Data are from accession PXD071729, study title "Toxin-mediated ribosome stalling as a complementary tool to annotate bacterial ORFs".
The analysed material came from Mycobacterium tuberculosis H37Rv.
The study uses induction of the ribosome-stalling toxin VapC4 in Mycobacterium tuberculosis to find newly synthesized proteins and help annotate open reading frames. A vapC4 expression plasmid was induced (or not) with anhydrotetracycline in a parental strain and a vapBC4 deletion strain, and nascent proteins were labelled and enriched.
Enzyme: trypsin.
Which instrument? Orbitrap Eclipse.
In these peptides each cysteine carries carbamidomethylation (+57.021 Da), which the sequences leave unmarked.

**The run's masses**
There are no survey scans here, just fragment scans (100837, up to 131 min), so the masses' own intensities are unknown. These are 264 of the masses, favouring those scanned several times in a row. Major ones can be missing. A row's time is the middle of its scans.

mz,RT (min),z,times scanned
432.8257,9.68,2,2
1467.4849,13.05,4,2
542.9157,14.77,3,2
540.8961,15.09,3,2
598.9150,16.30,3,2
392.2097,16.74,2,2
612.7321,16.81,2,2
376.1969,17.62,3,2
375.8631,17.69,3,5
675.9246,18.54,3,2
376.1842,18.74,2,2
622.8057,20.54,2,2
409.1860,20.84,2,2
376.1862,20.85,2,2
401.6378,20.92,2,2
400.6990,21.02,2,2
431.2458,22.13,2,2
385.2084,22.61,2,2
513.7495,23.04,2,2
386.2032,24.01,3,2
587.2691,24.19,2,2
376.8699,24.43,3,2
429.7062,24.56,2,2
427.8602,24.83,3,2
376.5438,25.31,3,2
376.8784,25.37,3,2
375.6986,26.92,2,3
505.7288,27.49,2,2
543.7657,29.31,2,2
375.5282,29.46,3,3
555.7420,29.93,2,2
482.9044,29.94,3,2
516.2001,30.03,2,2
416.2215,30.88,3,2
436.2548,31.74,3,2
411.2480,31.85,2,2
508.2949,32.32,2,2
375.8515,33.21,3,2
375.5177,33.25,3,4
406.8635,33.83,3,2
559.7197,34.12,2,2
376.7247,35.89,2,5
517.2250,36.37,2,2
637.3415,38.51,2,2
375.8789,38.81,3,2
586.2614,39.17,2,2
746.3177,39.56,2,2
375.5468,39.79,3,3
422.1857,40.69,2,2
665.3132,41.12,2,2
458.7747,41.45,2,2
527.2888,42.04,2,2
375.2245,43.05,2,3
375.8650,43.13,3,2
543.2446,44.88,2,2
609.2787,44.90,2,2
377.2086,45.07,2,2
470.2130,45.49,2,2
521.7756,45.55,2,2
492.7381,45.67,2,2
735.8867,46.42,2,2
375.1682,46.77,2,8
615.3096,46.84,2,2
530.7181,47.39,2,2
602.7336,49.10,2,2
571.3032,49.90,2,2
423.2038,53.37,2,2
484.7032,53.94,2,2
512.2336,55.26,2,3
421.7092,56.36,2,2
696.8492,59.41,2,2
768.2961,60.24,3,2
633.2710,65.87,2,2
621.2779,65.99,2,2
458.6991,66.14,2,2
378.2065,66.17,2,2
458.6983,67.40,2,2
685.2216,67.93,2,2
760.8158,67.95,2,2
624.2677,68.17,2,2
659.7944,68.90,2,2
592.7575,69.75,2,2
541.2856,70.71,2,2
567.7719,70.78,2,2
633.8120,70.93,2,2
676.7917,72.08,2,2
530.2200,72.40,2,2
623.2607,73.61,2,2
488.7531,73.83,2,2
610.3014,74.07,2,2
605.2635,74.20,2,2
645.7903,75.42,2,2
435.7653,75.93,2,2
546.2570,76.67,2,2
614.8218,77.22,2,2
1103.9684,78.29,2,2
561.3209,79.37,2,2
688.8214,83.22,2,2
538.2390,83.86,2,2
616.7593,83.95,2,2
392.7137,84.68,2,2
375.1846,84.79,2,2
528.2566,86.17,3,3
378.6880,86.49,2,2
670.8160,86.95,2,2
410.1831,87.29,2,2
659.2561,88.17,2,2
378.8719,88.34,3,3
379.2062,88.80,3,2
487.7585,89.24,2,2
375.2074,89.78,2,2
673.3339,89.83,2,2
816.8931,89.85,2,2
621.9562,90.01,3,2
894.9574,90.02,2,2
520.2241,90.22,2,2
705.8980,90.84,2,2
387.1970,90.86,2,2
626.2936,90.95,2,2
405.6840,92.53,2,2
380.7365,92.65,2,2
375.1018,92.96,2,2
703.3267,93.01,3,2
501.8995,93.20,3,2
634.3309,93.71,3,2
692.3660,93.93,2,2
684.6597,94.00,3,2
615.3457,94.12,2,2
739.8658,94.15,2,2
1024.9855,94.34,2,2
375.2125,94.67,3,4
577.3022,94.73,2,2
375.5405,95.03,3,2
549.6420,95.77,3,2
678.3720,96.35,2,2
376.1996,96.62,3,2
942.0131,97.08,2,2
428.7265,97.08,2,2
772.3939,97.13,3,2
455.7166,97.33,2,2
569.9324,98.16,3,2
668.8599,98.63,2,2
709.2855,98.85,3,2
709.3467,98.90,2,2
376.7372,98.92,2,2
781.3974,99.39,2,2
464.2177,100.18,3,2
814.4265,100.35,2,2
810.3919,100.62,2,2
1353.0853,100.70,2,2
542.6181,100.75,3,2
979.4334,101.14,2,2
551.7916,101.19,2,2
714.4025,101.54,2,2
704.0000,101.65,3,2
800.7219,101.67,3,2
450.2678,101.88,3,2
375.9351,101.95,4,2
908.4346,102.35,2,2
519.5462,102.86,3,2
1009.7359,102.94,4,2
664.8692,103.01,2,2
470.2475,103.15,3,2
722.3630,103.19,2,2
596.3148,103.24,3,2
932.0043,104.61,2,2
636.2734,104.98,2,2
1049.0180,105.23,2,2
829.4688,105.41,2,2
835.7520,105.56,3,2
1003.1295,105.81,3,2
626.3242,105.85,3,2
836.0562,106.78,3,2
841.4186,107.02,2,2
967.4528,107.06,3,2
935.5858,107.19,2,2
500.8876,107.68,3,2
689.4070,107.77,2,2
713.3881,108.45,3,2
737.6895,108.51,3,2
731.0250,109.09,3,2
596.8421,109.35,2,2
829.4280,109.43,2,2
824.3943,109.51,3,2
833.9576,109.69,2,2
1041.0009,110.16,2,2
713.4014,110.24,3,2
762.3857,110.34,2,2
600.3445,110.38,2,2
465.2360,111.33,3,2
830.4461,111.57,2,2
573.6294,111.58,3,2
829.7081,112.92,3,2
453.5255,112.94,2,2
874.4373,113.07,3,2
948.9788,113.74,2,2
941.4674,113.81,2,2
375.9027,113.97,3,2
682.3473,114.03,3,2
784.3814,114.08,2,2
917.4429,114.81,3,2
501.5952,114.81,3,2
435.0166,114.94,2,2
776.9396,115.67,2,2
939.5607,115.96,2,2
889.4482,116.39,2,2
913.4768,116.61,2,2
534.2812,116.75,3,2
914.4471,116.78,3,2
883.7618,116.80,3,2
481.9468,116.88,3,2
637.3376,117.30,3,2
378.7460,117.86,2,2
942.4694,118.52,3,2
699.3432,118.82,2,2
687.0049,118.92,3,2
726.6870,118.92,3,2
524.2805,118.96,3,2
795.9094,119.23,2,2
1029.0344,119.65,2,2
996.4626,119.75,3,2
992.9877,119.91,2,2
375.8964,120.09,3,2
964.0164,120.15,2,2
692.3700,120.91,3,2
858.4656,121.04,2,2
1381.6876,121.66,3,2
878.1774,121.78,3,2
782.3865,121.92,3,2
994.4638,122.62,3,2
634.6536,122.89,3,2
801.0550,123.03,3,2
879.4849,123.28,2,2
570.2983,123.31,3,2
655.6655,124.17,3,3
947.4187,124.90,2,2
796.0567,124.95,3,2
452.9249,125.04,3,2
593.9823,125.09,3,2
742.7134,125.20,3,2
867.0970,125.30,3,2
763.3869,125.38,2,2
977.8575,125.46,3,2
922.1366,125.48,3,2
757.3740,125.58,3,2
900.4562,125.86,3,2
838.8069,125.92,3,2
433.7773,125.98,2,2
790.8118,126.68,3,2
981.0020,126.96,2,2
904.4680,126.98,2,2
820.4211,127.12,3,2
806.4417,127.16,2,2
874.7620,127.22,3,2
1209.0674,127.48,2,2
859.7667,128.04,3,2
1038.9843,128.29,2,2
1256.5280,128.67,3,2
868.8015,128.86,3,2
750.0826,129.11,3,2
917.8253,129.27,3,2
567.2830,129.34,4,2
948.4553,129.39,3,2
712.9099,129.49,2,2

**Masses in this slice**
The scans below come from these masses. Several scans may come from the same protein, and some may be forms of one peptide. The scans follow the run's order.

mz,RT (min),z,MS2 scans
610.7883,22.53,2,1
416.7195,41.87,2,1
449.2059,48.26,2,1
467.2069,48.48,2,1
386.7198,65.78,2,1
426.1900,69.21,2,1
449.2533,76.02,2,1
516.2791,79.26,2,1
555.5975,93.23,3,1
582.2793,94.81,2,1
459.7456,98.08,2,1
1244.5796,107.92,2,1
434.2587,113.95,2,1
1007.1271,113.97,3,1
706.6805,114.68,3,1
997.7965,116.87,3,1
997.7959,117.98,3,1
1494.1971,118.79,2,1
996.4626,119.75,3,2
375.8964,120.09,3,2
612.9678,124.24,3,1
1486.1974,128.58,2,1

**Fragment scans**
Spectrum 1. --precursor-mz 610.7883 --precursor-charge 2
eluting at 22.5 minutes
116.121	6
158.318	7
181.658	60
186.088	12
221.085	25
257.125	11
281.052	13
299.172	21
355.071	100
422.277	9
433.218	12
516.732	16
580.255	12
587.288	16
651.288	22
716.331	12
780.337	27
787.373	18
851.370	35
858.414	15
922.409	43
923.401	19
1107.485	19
Annotation: int(GQA) (257.13) | b3 (299.17) | y4 (433.22) | y10-H2O²⁺ (516.73) | y5 (580.26) | y6-CH4SO (587.29) | y6 (651.29) | y7-CH4SO (716.33) | y7 (780.34) | y8-CH4SO (787.37) | y8 (851.37) | y9-CH4SO (858.41) | y9 (922.41) | y11 (1107.49)
Candidates, best first:
* IGQAAEAM(ox)GNSR [99%]
Source protein: MPT51/MPB51 antigen (mpt51, P9WQN7)

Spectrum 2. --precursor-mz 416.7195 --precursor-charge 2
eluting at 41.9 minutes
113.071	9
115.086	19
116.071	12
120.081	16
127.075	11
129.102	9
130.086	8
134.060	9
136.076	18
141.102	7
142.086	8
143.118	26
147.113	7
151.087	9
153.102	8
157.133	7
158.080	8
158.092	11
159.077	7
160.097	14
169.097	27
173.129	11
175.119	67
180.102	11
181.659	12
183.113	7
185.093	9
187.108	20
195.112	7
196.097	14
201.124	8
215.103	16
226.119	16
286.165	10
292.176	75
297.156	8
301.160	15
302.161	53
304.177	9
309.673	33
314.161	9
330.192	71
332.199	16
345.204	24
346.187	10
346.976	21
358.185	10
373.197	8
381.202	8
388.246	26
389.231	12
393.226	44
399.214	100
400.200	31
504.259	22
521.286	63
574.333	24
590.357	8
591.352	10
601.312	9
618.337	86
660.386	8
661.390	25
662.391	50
Annotation: immonium F (120.08) | y1-NH3 (158.09) | y1 (175.12) | a2 (187.11) | b2 (215.10) | int(PQA) (297.16) | y5-NH3²⁺ (301.16) | y2-H2O (304.18) | y5²⁺ (309.67) | y3 (393.23) | y4-NH3 (504.26) | y4 (521.29) | y5-NH3 (601.31) | y5 (618.34)
Candidates, best first:
* VDPQAFR [90%]
Source protein: Probable oxidoreductase (Rv2129c, O33263)

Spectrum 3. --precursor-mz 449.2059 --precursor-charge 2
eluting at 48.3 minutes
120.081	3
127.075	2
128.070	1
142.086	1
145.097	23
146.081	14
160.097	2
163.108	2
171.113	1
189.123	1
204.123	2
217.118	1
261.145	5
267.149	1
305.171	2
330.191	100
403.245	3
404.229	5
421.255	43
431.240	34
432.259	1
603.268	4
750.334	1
Annotation: immonium F (120.08) | a2 (267.15) | y5 (603.27) | y6 (750.33)
Candidates, best first:
* FFGCNPR [90%]
Source protein: Iron-dependent extradiol dioxygenase (hsaC, P9WNW7)

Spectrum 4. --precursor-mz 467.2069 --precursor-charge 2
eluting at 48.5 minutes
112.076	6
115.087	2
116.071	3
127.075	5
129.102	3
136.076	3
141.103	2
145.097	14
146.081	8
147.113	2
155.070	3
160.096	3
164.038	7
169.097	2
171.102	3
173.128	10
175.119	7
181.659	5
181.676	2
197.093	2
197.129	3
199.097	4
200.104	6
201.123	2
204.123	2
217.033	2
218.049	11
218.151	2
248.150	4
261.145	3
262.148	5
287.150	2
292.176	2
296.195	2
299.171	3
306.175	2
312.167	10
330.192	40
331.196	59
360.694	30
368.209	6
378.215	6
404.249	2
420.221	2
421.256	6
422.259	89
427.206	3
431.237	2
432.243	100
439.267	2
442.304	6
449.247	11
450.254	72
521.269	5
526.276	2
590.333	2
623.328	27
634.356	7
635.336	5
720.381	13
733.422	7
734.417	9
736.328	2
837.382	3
Annotation: none
Candidates, best first: none found

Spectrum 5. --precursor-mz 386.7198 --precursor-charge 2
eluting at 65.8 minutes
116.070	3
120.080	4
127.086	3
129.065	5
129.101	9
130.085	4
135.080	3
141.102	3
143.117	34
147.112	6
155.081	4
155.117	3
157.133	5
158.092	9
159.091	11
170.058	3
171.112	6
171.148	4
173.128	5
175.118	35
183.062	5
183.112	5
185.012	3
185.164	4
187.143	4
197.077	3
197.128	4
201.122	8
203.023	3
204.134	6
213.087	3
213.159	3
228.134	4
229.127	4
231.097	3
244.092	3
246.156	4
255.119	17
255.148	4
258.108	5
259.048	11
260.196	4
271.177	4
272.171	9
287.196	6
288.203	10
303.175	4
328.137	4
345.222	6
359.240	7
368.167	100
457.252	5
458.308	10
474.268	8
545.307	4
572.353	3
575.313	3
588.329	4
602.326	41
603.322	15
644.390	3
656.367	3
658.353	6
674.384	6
Annotation: a2 (143.12) | y1-NH3 (158.09) | b2 (171.11) | y1 (175.12) | b3 (228.13) | y2-NH3 (229.13) | y2 (246.16) | int(GAE) (258.11) | y3 (345.22) | y4 (474.27) | y5 (545.31) | y6 (602.33)
Candidates, best first:
* GIGAEVAR [98%]
Source protein: Probable oxidoreductase (Rv2129c, O33263)

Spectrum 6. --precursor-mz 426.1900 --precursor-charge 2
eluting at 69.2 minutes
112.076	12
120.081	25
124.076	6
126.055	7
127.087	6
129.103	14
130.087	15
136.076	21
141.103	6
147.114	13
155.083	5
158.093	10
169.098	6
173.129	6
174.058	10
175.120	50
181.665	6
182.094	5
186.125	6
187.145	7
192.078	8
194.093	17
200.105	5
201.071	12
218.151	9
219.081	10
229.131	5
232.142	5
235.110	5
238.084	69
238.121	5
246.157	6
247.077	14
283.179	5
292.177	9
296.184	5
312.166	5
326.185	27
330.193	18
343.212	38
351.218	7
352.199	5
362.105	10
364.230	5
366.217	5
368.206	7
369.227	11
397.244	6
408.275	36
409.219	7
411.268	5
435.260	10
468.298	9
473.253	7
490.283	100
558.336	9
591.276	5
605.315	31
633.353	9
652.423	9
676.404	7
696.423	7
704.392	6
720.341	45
Annotation: immonium F (120.08) | int(PA-CO) (141.10) | y1-NH3 (158.09) | int(PA) (169.10) | y1 (175.12) | a2 (219.08) | y2-NH3 (229.13) | y2 (246.16) | b2 (247.08) | y3-NH3 (326.19) | y3 (343.21) | b3 (362.11) | y4-NH3 (473.25) | y4 (490.28) | y5 (605.32) | y6 (720.34)
Candidates, best first:
* MDDFPAR [99%]
Source protein: Iron-dependent extradiol dioxygenase (hsaC, P9WNW7)
Probably mixed in: GPGRPPAAK (2+), giving y1 (147.11) | b2 (155.08) | y2 (218.15) | b4 (368.21) | b7 (633.35) | y7 (696.42) | b8 (704.39)

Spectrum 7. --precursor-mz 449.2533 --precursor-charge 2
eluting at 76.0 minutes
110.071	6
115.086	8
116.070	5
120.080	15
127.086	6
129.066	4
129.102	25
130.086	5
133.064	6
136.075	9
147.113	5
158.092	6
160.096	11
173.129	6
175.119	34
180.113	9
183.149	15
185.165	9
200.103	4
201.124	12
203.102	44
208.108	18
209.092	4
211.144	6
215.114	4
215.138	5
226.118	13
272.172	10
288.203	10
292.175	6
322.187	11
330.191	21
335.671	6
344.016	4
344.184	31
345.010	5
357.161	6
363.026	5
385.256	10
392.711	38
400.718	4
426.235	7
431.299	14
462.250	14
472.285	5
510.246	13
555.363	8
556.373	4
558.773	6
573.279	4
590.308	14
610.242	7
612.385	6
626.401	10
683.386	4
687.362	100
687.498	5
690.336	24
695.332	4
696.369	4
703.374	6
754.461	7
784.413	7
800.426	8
Annotation: y1-NH3 (158.09) | y1 (175.12) | a2 (183.15) | b2 (211.14) | y2-NH3 (215.11) | y6-NH3²⁺ (335.67) | y6²⁺ (344.18) | int(PQM) (357.16) | y7²⁺ (392.71) | y4 (462.25) | y5-NH3 (573.28) | y5 (590.31) | y6 (687.36) | y7 (784.41)
Candidates, best first:
* LPPQMVGR [99%]
Source protein: Iron-dependent extradiol dioxygenase (hsaC, P9WNW7)
Probably mixed in: AAGAAGIPIR (2+), giving b3 (200.10) | y2 (288.20) | y3 (385.26) | y5 (555.36) | y6 (626.40) | y8 (754.46)

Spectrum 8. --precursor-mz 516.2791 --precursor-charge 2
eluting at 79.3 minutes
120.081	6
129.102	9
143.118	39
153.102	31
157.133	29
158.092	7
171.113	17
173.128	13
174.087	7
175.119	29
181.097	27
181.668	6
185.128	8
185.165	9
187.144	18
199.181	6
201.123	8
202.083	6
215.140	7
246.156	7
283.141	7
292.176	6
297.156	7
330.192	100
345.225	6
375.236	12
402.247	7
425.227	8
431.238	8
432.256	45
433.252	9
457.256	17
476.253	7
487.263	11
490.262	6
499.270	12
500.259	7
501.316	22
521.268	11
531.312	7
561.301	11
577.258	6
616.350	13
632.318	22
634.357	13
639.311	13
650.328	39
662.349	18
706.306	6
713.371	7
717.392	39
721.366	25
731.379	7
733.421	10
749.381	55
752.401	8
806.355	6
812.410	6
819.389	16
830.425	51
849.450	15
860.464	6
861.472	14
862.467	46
Annotation: y1-NH3 (158.09) | a2 (174.09) | y1 (175.12) | b2 (202.08) | b3-H2O (297.16) | y3 (345.23) | y4 (402.25) | y5 (501.32) | y7 (717.39)
Candidates, best first:
* NSITDVGGIR [90%]
Source protein: Uncharacterized aminopeptidase Rv1333 (Rv1333, P9WM23)

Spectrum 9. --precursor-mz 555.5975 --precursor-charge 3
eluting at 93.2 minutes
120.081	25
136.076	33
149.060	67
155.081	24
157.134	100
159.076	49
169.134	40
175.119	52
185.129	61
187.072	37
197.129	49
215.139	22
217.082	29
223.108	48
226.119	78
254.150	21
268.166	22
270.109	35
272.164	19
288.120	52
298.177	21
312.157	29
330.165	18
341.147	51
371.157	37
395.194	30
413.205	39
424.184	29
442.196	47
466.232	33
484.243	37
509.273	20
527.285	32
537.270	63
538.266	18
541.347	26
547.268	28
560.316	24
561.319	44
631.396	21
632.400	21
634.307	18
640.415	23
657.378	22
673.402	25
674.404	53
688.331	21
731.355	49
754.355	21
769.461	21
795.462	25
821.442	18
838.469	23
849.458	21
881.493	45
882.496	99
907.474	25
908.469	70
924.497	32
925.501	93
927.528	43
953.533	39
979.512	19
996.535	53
Annotation: immonium Y (136.08) | y1 (175.12) | y10-NH3²⁺ (537.27) | y5 (547.27) | y6 (634.31) | b6 (688.33) | y7 (731.36)
Candidates, best first:
* APYENLM(ox)VPSPSMGR [90%]
Source protein: MPT51/MPB51 antigen (mpt51, P9WQN7)
Probably mixed in: ALSAEVAVVPR (2+), giving b2 (185.13) | b3 (272.16) | y5 (541.35) | y6 (640.42) | y7 (769.46) | y9 (927.53)

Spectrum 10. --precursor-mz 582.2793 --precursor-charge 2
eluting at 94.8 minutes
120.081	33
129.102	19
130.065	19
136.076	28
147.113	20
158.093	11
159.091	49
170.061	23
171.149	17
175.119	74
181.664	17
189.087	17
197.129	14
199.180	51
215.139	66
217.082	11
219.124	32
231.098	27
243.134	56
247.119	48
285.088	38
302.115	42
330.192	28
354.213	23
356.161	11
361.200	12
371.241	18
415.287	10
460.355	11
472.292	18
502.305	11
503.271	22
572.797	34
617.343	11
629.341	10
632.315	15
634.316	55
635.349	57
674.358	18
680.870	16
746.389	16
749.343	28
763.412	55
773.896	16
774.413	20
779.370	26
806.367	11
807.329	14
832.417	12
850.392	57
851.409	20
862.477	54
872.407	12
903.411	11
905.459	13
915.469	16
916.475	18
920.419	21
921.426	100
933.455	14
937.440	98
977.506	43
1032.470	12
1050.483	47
Annotation: y1-NH3 (158.09) | immonium W (159.09) | y1 (175.12) | a2 (215.14) | b2 (243.13) | y2 (361.20) | y4 (503.27) | y5 (634.32) | y6 (749.34) | y7 (850.39) | y8-H2O (903.41) | y8 (921.43) | y9-H2O (1032.47) | y9 (1050.48)
Candidates, best first:
* IEATDMAAWR [99%]
Source protein: Iron-dependent extradiol dioxygenase (hsaC, P9WNW7)
Probably mixed in: WDVQYTPVR (2+), giving b2 (302.12) | y3 (371.24) | y4 (472.29) | y5 (635.35) | y6 (763.41) | y7 (862.48) | y8 (977.51)

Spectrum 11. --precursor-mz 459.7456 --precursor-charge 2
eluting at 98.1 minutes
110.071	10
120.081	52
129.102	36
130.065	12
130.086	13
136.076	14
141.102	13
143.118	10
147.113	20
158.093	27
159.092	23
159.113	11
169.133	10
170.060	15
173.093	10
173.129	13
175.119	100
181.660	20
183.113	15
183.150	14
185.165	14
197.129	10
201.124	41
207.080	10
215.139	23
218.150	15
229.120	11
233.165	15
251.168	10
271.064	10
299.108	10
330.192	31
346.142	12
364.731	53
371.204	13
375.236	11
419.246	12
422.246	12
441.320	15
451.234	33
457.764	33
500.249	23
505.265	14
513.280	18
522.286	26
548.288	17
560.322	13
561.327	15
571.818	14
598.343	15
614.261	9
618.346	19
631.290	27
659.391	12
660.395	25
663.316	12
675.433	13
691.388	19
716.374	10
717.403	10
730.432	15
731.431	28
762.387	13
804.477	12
Annotation: y1-NH3 (158.09) | y1 (175.12) | b3 (371.20) | y3 (419.25) | parent-NH3²⁺ (451.23) | b4 (500.25) | y4 (548.29) | b5-NH3 (614.26) | b5 (631.29) | y5 (663.32) | y6 (762.39)
Candidates, best first:
* RVDEMIR [99%]
Source protein: Iron-dependent extradiol dioxygenase (hsaC, P9WNW7)

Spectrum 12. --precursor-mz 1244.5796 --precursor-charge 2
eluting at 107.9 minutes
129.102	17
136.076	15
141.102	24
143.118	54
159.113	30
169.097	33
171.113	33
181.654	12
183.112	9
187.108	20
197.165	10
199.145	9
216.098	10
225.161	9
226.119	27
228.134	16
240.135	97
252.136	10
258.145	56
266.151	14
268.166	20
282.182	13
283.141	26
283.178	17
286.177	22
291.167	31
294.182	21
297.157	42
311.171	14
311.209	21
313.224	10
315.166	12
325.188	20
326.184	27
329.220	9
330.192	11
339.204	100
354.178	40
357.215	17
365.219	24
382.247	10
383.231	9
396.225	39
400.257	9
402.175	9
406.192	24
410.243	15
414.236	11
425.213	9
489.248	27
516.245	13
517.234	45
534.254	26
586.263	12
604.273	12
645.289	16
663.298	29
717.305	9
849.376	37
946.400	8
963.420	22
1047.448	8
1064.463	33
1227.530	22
Annotation: y1-H2O (129.10) | immonium Y (136.08) | int(AP-CO) (141.10) | a2 (143.12) | int(SV-CO) (159.11) | int(AP) (169.10) | b2 (171.11) | int(SV) (187.11) | int(VV) (199.15) | int(TN) (216.10) | int(PAG) (226.12) | b3-H2O (240.14) | b3 (258.15) | int(VAP) (268.17) | int(PAGG) (283.14) | int(SVV) (286.18) | y3 (291.17) | int(APAG) (297.16) | a4 (329.22) | b4-H2O (339.20) | int(PAGGA) (354.18) | b4 (357.22) | int(TNW) (402.18) | y4 (406.19) | y5-H2O (516.25) | y5 (534.25) | y6-H2O (645.29) | y6 (663.30) | y7 (849.38) | y8-NH3 (946.40) | y8 (963.42) | y9-NH3 (1047.45) | y9 (1064.46) | y10 (1227.53)
Candidates, best first:
* GISVVAPAGGAYSMYTNWEQDGSK [90%]
Source protein: MPT51/MPB51 antigen (mpt51, P9WQN7)

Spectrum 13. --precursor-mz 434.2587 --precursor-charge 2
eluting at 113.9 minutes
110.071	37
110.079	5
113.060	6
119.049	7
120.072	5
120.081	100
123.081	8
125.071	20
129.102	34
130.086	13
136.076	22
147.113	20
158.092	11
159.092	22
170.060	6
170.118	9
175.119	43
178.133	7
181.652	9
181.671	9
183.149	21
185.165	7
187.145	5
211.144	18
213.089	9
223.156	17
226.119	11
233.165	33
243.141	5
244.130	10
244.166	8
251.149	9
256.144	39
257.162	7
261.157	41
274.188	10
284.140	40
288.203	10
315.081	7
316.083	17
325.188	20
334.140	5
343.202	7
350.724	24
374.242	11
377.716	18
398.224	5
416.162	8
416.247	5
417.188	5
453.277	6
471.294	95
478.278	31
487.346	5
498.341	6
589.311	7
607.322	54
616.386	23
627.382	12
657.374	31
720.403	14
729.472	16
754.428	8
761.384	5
Annotation: y1-H2O (129.10) | y1-NH3 (130.09) | y1 (147.11) | immonium W (159.09) | a2 (183.15) | b2 (211.14) | y2-NH3 (244.13) | y2 (261.16) | int(PLN) (325.19) | y3 (374.24) | y6²⁺ (377.72) | y4 (471.29) | y5 (657.37) | y6 (754.43)
Candidates, best first:
* LPWPLNK [99%]
Source protein: Probable oxidoreductase (Rv2129c, O33263)

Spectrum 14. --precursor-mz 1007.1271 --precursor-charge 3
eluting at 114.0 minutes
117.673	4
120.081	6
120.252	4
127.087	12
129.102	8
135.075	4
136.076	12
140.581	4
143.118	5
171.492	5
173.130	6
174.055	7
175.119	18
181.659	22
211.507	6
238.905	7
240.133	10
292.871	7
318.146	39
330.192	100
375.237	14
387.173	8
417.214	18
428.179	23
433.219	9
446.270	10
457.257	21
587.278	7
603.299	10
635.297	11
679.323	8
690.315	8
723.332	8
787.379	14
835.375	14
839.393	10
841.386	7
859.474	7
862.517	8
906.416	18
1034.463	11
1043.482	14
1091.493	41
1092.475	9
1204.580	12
Annotation: y1 (175.12) | int(PAA) (240.13) | b2 (318.15) | int(PAAM(ox)) (387.17) | b3 (417.21) | int(PGASD) (428.18) | y4 (433.22) | b4 (603.30) | y6 (635.30) | b5 (690.32) | b6 (787.38) | y8 (835.38) | y9 (906.42) | y10 (1034.46) | y11 (1091.49) | y12 (1204.58)
Candidates, best first:
* VW(diox)VWSPTNPGASDPAAM(ox)IGQAAEAMGNSR [35%]
Source protein: MPT51/MPB51 antigen (mpt51, P9WQN7), if the peptide is right

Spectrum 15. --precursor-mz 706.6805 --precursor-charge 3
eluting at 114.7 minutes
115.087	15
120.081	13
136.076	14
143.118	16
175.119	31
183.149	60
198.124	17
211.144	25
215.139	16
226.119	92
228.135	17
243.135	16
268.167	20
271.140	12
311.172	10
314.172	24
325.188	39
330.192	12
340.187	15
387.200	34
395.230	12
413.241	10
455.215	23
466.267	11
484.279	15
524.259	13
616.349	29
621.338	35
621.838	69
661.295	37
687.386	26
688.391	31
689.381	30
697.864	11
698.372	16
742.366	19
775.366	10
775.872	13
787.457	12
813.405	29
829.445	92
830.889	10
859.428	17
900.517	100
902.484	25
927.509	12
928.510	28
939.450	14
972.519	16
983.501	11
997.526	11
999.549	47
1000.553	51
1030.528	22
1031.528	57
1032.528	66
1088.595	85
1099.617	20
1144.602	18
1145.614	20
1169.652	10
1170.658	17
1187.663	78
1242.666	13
Annotation: a2 (115.09) | immonium F (120.08) | immonium Y (136.08) | y1 (175.12) | y3 (387.20) | y4 (524.26) | y6 (742.37) | y15²⁺ (775.37) | y15²⁺ 13C (775.87) | y7 (813.41) | y16-NH3²⁺ (830.89) | y9 (997.53)
Candidates, best first:
* AAVGAAQGGYGAM(ox)ALAAFHPDR [85%]
Source protein: MPT51/MPB51 antigen (mpt51, P9WQN7)

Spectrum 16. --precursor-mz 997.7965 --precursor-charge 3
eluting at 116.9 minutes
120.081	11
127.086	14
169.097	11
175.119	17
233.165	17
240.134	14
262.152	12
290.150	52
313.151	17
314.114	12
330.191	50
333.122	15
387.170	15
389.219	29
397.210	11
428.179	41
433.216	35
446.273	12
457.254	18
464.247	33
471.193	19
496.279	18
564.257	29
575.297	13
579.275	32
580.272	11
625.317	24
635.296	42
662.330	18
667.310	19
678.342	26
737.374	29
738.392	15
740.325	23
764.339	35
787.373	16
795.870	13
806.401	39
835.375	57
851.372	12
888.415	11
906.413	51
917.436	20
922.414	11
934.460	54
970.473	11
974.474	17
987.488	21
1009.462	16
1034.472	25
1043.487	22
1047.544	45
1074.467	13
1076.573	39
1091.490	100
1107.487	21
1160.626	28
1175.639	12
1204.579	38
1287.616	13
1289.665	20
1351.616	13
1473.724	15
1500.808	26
Annotation: int(PA) (169.10) | y1 (175.12) | int(PAA) (240.13) | y2 (262.15) | b2 (290.15) | int(PTN) (313.15) | int(PAAM(ox)) (387.17) | b3 (389.22) | int(PGASD) (428.18) | y4 (433.22) | y5 (564.26) | b4 (575.30) | y6 (635.30) | b5 (662.33) | y13-H2O²⁺ (667.31) | y7 (764.34) | y16²⁺ (795.87) | y8 (835.38) | y9 (906.41) | b8 (974.47) | y21²⁺ (1009.46) | y10 (1034.47) | y11-NH3 (1074.47) | y11 (1091.49) | y12 (1204.58) | y13-CH4SO (1287.62) | y13 (1351.62)
Candidates, best first:
* VW(kyn)VWSPTNPGASDPAAM(ox)IGQAAEAMGNSR [85%]
Source protein: MPT51/MPB51 antigen (mpt51, P9WQN7)

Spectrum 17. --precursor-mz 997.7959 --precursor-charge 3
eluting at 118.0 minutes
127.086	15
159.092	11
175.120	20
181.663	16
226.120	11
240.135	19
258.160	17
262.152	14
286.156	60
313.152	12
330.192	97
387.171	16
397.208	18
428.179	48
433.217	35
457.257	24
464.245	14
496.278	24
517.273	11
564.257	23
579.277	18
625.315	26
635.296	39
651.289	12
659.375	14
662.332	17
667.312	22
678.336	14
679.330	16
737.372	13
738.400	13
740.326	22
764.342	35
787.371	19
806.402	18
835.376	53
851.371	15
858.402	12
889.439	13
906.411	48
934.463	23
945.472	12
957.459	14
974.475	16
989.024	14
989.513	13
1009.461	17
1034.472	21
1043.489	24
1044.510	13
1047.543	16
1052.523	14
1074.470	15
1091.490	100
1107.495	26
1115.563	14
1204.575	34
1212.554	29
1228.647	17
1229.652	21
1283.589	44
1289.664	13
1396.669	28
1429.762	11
Annotation: immonium W (159.09) | y1 (175.12) | int(PGA) (226.12) | int(PAA) (240.14) | a2 (258.16) | y2 (262.15) | b2 (286.16) | int(PTN) (313.15) | int(PAAM(ox)) (387.17) | int(PGASD) (428.18) | y4 (433.22) | y5 (564.26) | y6 (635.30) | b5 (662.33) | y7 (764.34) | y8 (835.38) | y9 (906.41) | b8-NH3 (957.46) | b8 (974.48) | y21²⁺ (1009.46) | y10 (1034.47) | y11-NH3 (1074.47) | y11 (1091.49) | y12 (1204.58)
Candidates, best first:
* VWVW(kyn)SPTNPGASDPAAM(ox)IGQAAEAMGNSR [35%]
Source protein: MPT51/MPB51 antigen (mpt51, P9WQN7), if the peptide is right

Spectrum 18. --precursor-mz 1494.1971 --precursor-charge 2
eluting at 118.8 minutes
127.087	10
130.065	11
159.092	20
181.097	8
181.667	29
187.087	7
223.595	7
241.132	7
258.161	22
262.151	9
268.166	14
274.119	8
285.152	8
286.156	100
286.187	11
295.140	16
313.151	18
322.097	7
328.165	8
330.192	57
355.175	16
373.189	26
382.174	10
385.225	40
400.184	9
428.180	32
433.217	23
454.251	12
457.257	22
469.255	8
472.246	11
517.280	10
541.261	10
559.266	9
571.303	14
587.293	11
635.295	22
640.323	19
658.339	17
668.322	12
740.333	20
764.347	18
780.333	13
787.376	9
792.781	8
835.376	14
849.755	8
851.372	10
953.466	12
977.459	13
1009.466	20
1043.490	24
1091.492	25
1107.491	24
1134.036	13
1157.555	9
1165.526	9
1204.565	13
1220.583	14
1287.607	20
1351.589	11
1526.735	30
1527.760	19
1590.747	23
Against scan 16, this peptide measures about 3.99 Da lighter. Recurring here: scan 16's y2, y4, y6, y7, y8, y11, y12 and y21²⁺. Shifted by that mass: that scan's b2 to 286.16, b3 to 385.23, b4 to 571.30, b5 to 658.34.
Annotation: immonium W (159.09) | a2 (258.16) | y2 (262.15) | b2 (286.16) | int(PTN-H2O) (295.14) | int(PTN) (313.15) | int(GQAA) (328.17) | int(VWS-H2O) (355.18) | int(VWS) (373.19) | b3 (385.23) | int(SPTN) (400.18) | int(PGASD) (428.18) | y4 (433.22) | int(WVWS) (559.27) | b4 (571.30) | y6 (635.30) | b5-H2O (640.32) | b5 (658.34) | y7 (764.35) | y8 (835.38) | b8-NH3 (953.47) | y21-CH4SO²⁺ (977.46) | y21²⁺ (1009.47) | y11 (1091.49) | y24²⁺ (1165.53) | y12 (1204.57) | y13-CH4SO (1287.61) | y16-CH4SO (1526.74) | y16 (1590.75)
Candidates, best first:
* VWVWSPTNPGASDPAAM(ox)IGQAAEAMGNSR [95%]
Source protein: MPT51/MPB51 antigen (mpt51, P9WQN7)

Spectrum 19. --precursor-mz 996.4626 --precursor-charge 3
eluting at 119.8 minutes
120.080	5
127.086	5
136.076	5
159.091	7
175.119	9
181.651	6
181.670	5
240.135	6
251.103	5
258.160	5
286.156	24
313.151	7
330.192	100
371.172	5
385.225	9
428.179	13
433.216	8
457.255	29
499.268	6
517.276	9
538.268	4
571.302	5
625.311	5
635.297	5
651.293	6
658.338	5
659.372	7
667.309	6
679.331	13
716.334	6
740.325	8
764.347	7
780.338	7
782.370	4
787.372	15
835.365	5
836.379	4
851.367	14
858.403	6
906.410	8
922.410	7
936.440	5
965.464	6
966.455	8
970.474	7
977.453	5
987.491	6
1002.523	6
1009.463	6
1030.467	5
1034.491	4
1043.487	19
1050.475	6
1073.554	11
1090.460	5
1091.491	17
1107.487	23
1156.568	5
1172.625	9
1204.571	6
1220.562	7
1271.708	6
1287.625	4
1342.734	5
The same neutral mass as scan 18, at another charge. A modification may sit on another residue here, which would move the fragments between the two sites. The peaks in common include that scan's b2, b3, b4, b5, y4 and y21²⁺.
Annotation: immonium W (159.09) | y1 (175.12) | int(PAA) (240.14) | a2 (258.16) | b2 (286.16) | int(PTN) (313.15) | int(WSP) (371.17) | b3 (385.23) | int(PGASD) (428.18) | y4 (433.22) | int(PTNPGA) (538.27) | b4 (571.30) | y6 (651.29) | b5 (658.34) | y13-H2O²⁺ (667.31) | y7-CH4SO (716.33) | y7 (780.34) | y16-NH3²⁺ (787.37) | y8 (851.37) | y9 (922.41) | b8 (970.47) | y21²⁺ (1009.46) | y11-CH4SO (1043.49) | y10 (1050.48) | y11-NH3 (1090.46) | y11 (1107.49) | y12-CH4SO (1156.57) | y12 (1220.56)
Candidates, best first:
* VWVWSPTNPGASDPAAMIGQAAEAM(ox)GNSR [99%]
Source protein: MPT51/MPB51 antigen (mpt51, P9WQN7)

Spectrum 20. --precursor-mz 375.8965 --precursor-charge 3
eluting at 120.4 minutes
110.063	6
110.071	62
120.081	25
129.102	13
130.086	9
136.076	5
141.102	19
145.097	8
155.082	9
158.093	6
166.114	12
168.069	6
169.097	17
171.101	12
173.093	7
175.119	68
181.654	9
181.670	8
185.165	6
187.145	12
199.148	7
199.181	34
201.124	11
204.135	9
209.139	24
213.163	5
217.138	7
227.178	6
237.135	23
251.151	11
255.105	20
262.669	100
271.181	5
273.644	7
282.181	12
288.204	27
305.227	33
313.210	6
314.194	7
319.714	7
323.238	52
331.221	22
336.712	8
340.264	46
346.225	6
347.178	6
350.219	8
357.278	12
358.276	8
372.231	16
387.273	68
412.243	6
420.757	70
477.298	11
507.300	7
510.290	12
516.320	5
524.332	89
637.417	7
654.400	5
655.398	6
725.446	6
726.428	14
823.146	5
Annotation: a2 (145.10) | b2-H2O (155.08) | y1-NH3 (158.09) | y2²⁺ (166.11) | b2 (173.09) | y1 (175.12) | int(LPA) (282.18) | y2-H2O (313.21) | y2-NH3 (314.19) | y2 (331.22) | y5²⁺ (336.71) | y6²⁺ (372.23) | y7-NH3²⁺ (412.24) | y7²⁺ (420.76) | y8²⁺ (477.30) | int(PALID) (510.29) | y5-H2O (654.40) | y6-H2O (725.45) | y6-NH3 (726.43)
Candidates, best first:
* ATLPALIDRR [99%]
Source protein: Probable oxidoreductase (Rv2129c, O33263)

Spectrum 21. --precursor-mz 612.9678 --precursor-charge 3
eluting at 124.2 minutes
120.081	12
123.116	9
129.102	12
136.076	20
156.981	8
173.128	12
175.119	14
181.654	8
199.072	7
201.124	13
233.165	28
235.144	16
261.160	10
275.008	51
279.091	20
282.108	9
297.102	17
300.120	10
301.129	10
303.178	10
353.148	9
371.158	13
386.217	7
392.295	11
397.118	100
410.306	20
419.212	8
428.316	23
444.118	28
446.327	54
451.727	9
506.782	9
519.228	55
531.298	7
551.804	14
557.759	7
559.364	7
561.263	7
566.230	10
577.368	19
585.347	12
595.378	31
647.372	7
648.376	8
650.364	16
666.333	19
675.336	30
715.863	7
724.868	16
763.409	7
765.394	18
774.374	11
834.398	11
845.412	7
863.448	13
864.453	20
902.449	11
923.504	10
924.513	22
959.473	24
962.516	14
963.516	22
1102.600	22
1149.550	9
Annotation: immonium F (120.08) | y1 (175.12) | b2-H2O (199.07) | b3-H2O (300.12) | y3 (303.18) | b4-H2O (371.16) | y8²⁺ (451.73) | y6 (650.36) | y12-H2O²⁺ (666.33) | y12²⁺ (675.34) | y13-H2O²⁺ (715.86) | y13²⁺ (724.87) | y7 (765.39) | y8 (902.45) | y9 (959.47) | y10 (1149.55)
Candidates, best first:
* ESTAVSLW(kyn)GHDFTVGAR [90%]
Source protein: Iron-dependent extradiol dioxygenase (hsaC, P9WNW7)

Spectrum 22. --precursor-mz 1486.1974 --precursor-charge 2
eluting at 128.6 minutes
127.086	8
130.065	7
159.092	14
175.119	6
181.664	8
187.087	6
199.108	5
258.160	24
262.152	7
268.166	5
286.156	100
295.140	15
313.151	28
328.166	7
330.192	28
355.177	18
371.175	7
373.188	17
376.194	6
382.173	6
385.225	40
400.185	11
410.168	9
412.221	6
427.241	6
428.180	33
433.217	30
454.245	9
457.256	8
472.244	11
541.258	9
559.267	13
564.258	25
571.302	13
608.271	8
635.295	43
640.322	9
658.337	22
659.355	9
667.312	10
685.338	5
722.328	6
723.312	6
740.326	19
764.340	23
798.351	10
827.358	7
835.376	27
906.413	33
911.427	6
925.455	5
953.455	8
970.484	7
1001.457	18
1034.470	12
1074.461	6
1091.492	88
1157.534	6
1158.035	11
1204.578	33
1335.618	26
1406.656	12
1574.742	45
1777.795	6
Against scan 19, the neutral mass is about 15.99 Da lighter. Recurring here: that scan's b2, b3, b4, b5, b8, y1 and y4. Moved by the same mass: scan 19's y6 to 635.30, y7 to 764.34, y8 to 835.38, y9 to 906.41, y10 to 1034.47.
Annotation: immonium W (159.09) | y1 (175.12) | int(PT) (199.11) | a2 (258.16) | y2 (262.15) | b2 (286.16) | int(PTN-H2O) (295.14) | int(PTN) (313.15) | int(VWS-H2O) (355.18) | int(WSP) (371.18) | int(VWS) (373.19) | y3 (376.19) | b3 (385.23) | int(SPTN) (400.19) | int(PGASD) (428.18) | y4 (433.22) | int(WVWS) (559.27) | y5 (564.26) | b4 (571.30) | y6 (635.30) | b5-H2O (640.32) | b5 (658.34) | y7 (764.34) | y8 (835.38) | y9 (906.41) | b8-NH3 (953.46) | b8 (970.48) | y21²⁺ (1001.46) | y10 (1034.47) | y11-NH3 (1074.46) | y11 (1091.49) | y24²⁺ (1157.53) | y24²⁺ 13C (1158.04) | y12 (1204.58) | y13 (1335.62) | y14 (1406.66) | y16 (1574.74)
Candidates, best first:
* VWVWSPTNPGASDPAAMIGQAAEAMGNSR [99%]
Source protein: MPT51/MPB51 antigen (mpt51, P9WQN7)

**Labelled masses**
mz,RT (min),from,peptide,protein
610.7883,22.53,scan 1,IGQAAEAM(ox)GNSR,mpt51
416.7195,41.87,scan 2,VDPQAFR,Probable oxidoreductase (O33263)
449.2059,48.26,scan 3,FFGCNPR,hsaC
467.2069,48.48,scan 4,not assigned,-
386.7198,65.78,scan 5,GIGAEVAR,Probable oxidoreductase (O33263)
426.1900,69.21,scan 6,MDDFPAR,hsaC
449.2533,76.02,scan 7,LPPQMVGR,hsaC
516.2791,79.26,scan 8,NSITDVGGIR,Rv1333
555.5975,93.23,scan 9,APYENLM(ox)VPSPSMGR,mpt51
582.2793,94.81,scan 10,IEATDMAAWR,hsaC
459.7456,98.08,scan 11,RVDEMIR,hsaC
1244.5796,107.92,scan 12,GISVVAPAGGAYSMYTNWEQDGSK,mpt51
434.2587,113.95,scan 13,LPWPLNK,Probable oxidoreductase (O33263)
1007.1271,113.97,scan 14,VW(diox)VWSPTNPGASDPAAM(ox)IGQAAEAMGNSR (only a guess),"mpt51, if the peptide is right"
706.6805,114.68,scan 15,AAVGAAQGGYGAM(ox)ALAAFHPDR,mpt51
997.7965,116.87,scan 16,VW(kyn)VWSPTNPGASDPAAM(ox)IGQAAEAMGNSR,mpt51
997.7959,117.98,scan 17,VWVW(kyn)SPTNPGASDPAAM(ox)IGQAAEAMGNSR (only a guess),"mpt51, if the peptide is right"
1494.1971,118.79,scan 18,VWVWSPTNPGASDPAAM(ox)IGQAAEAMGNSR,mpt51
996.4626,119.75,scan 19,VWVWSPTNPGASDPAAMIGQAAEAM(ox)GNSR,mpt51
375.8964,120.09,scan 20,ATLPALIDRR,Probable oxidoreductase (O33263)
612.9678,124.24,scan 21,ESTAVSLW(kyn)GHDFTVGAR,hsaC
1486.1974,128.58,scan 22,VWVWSPTNPGASDPAAMIGQAAEAMGNSR,mpt51

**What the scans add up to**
- Scans 1, 9, 12, 15, 16, 18, 19 and 22: 5 peptides of MPT51/MPB51 antigen (mpt51, P9WQN7). These scans cover residues 34-48, 91-114, 140-161 and 226-254 of its 299 residues. Scans 14 and 17 may belong here too.
- Scans 2, 5, 13 and 20: 4 peptides of Probable oxidoreductase (Rv2129c, O33263). These scans cover residues 17-24, 101-107, 123-132 and 208-214 of its 293 residues.
- Scans 3, 6, 7, 10, 11 and 21: 6 peptides of Iron-dependent extradiol dioxygenase (hsaC, P9WNW7). These scans cover residues 11-20, 44-50, 100-106, 174-181, 192-198 and 283-299 of its 300 residues.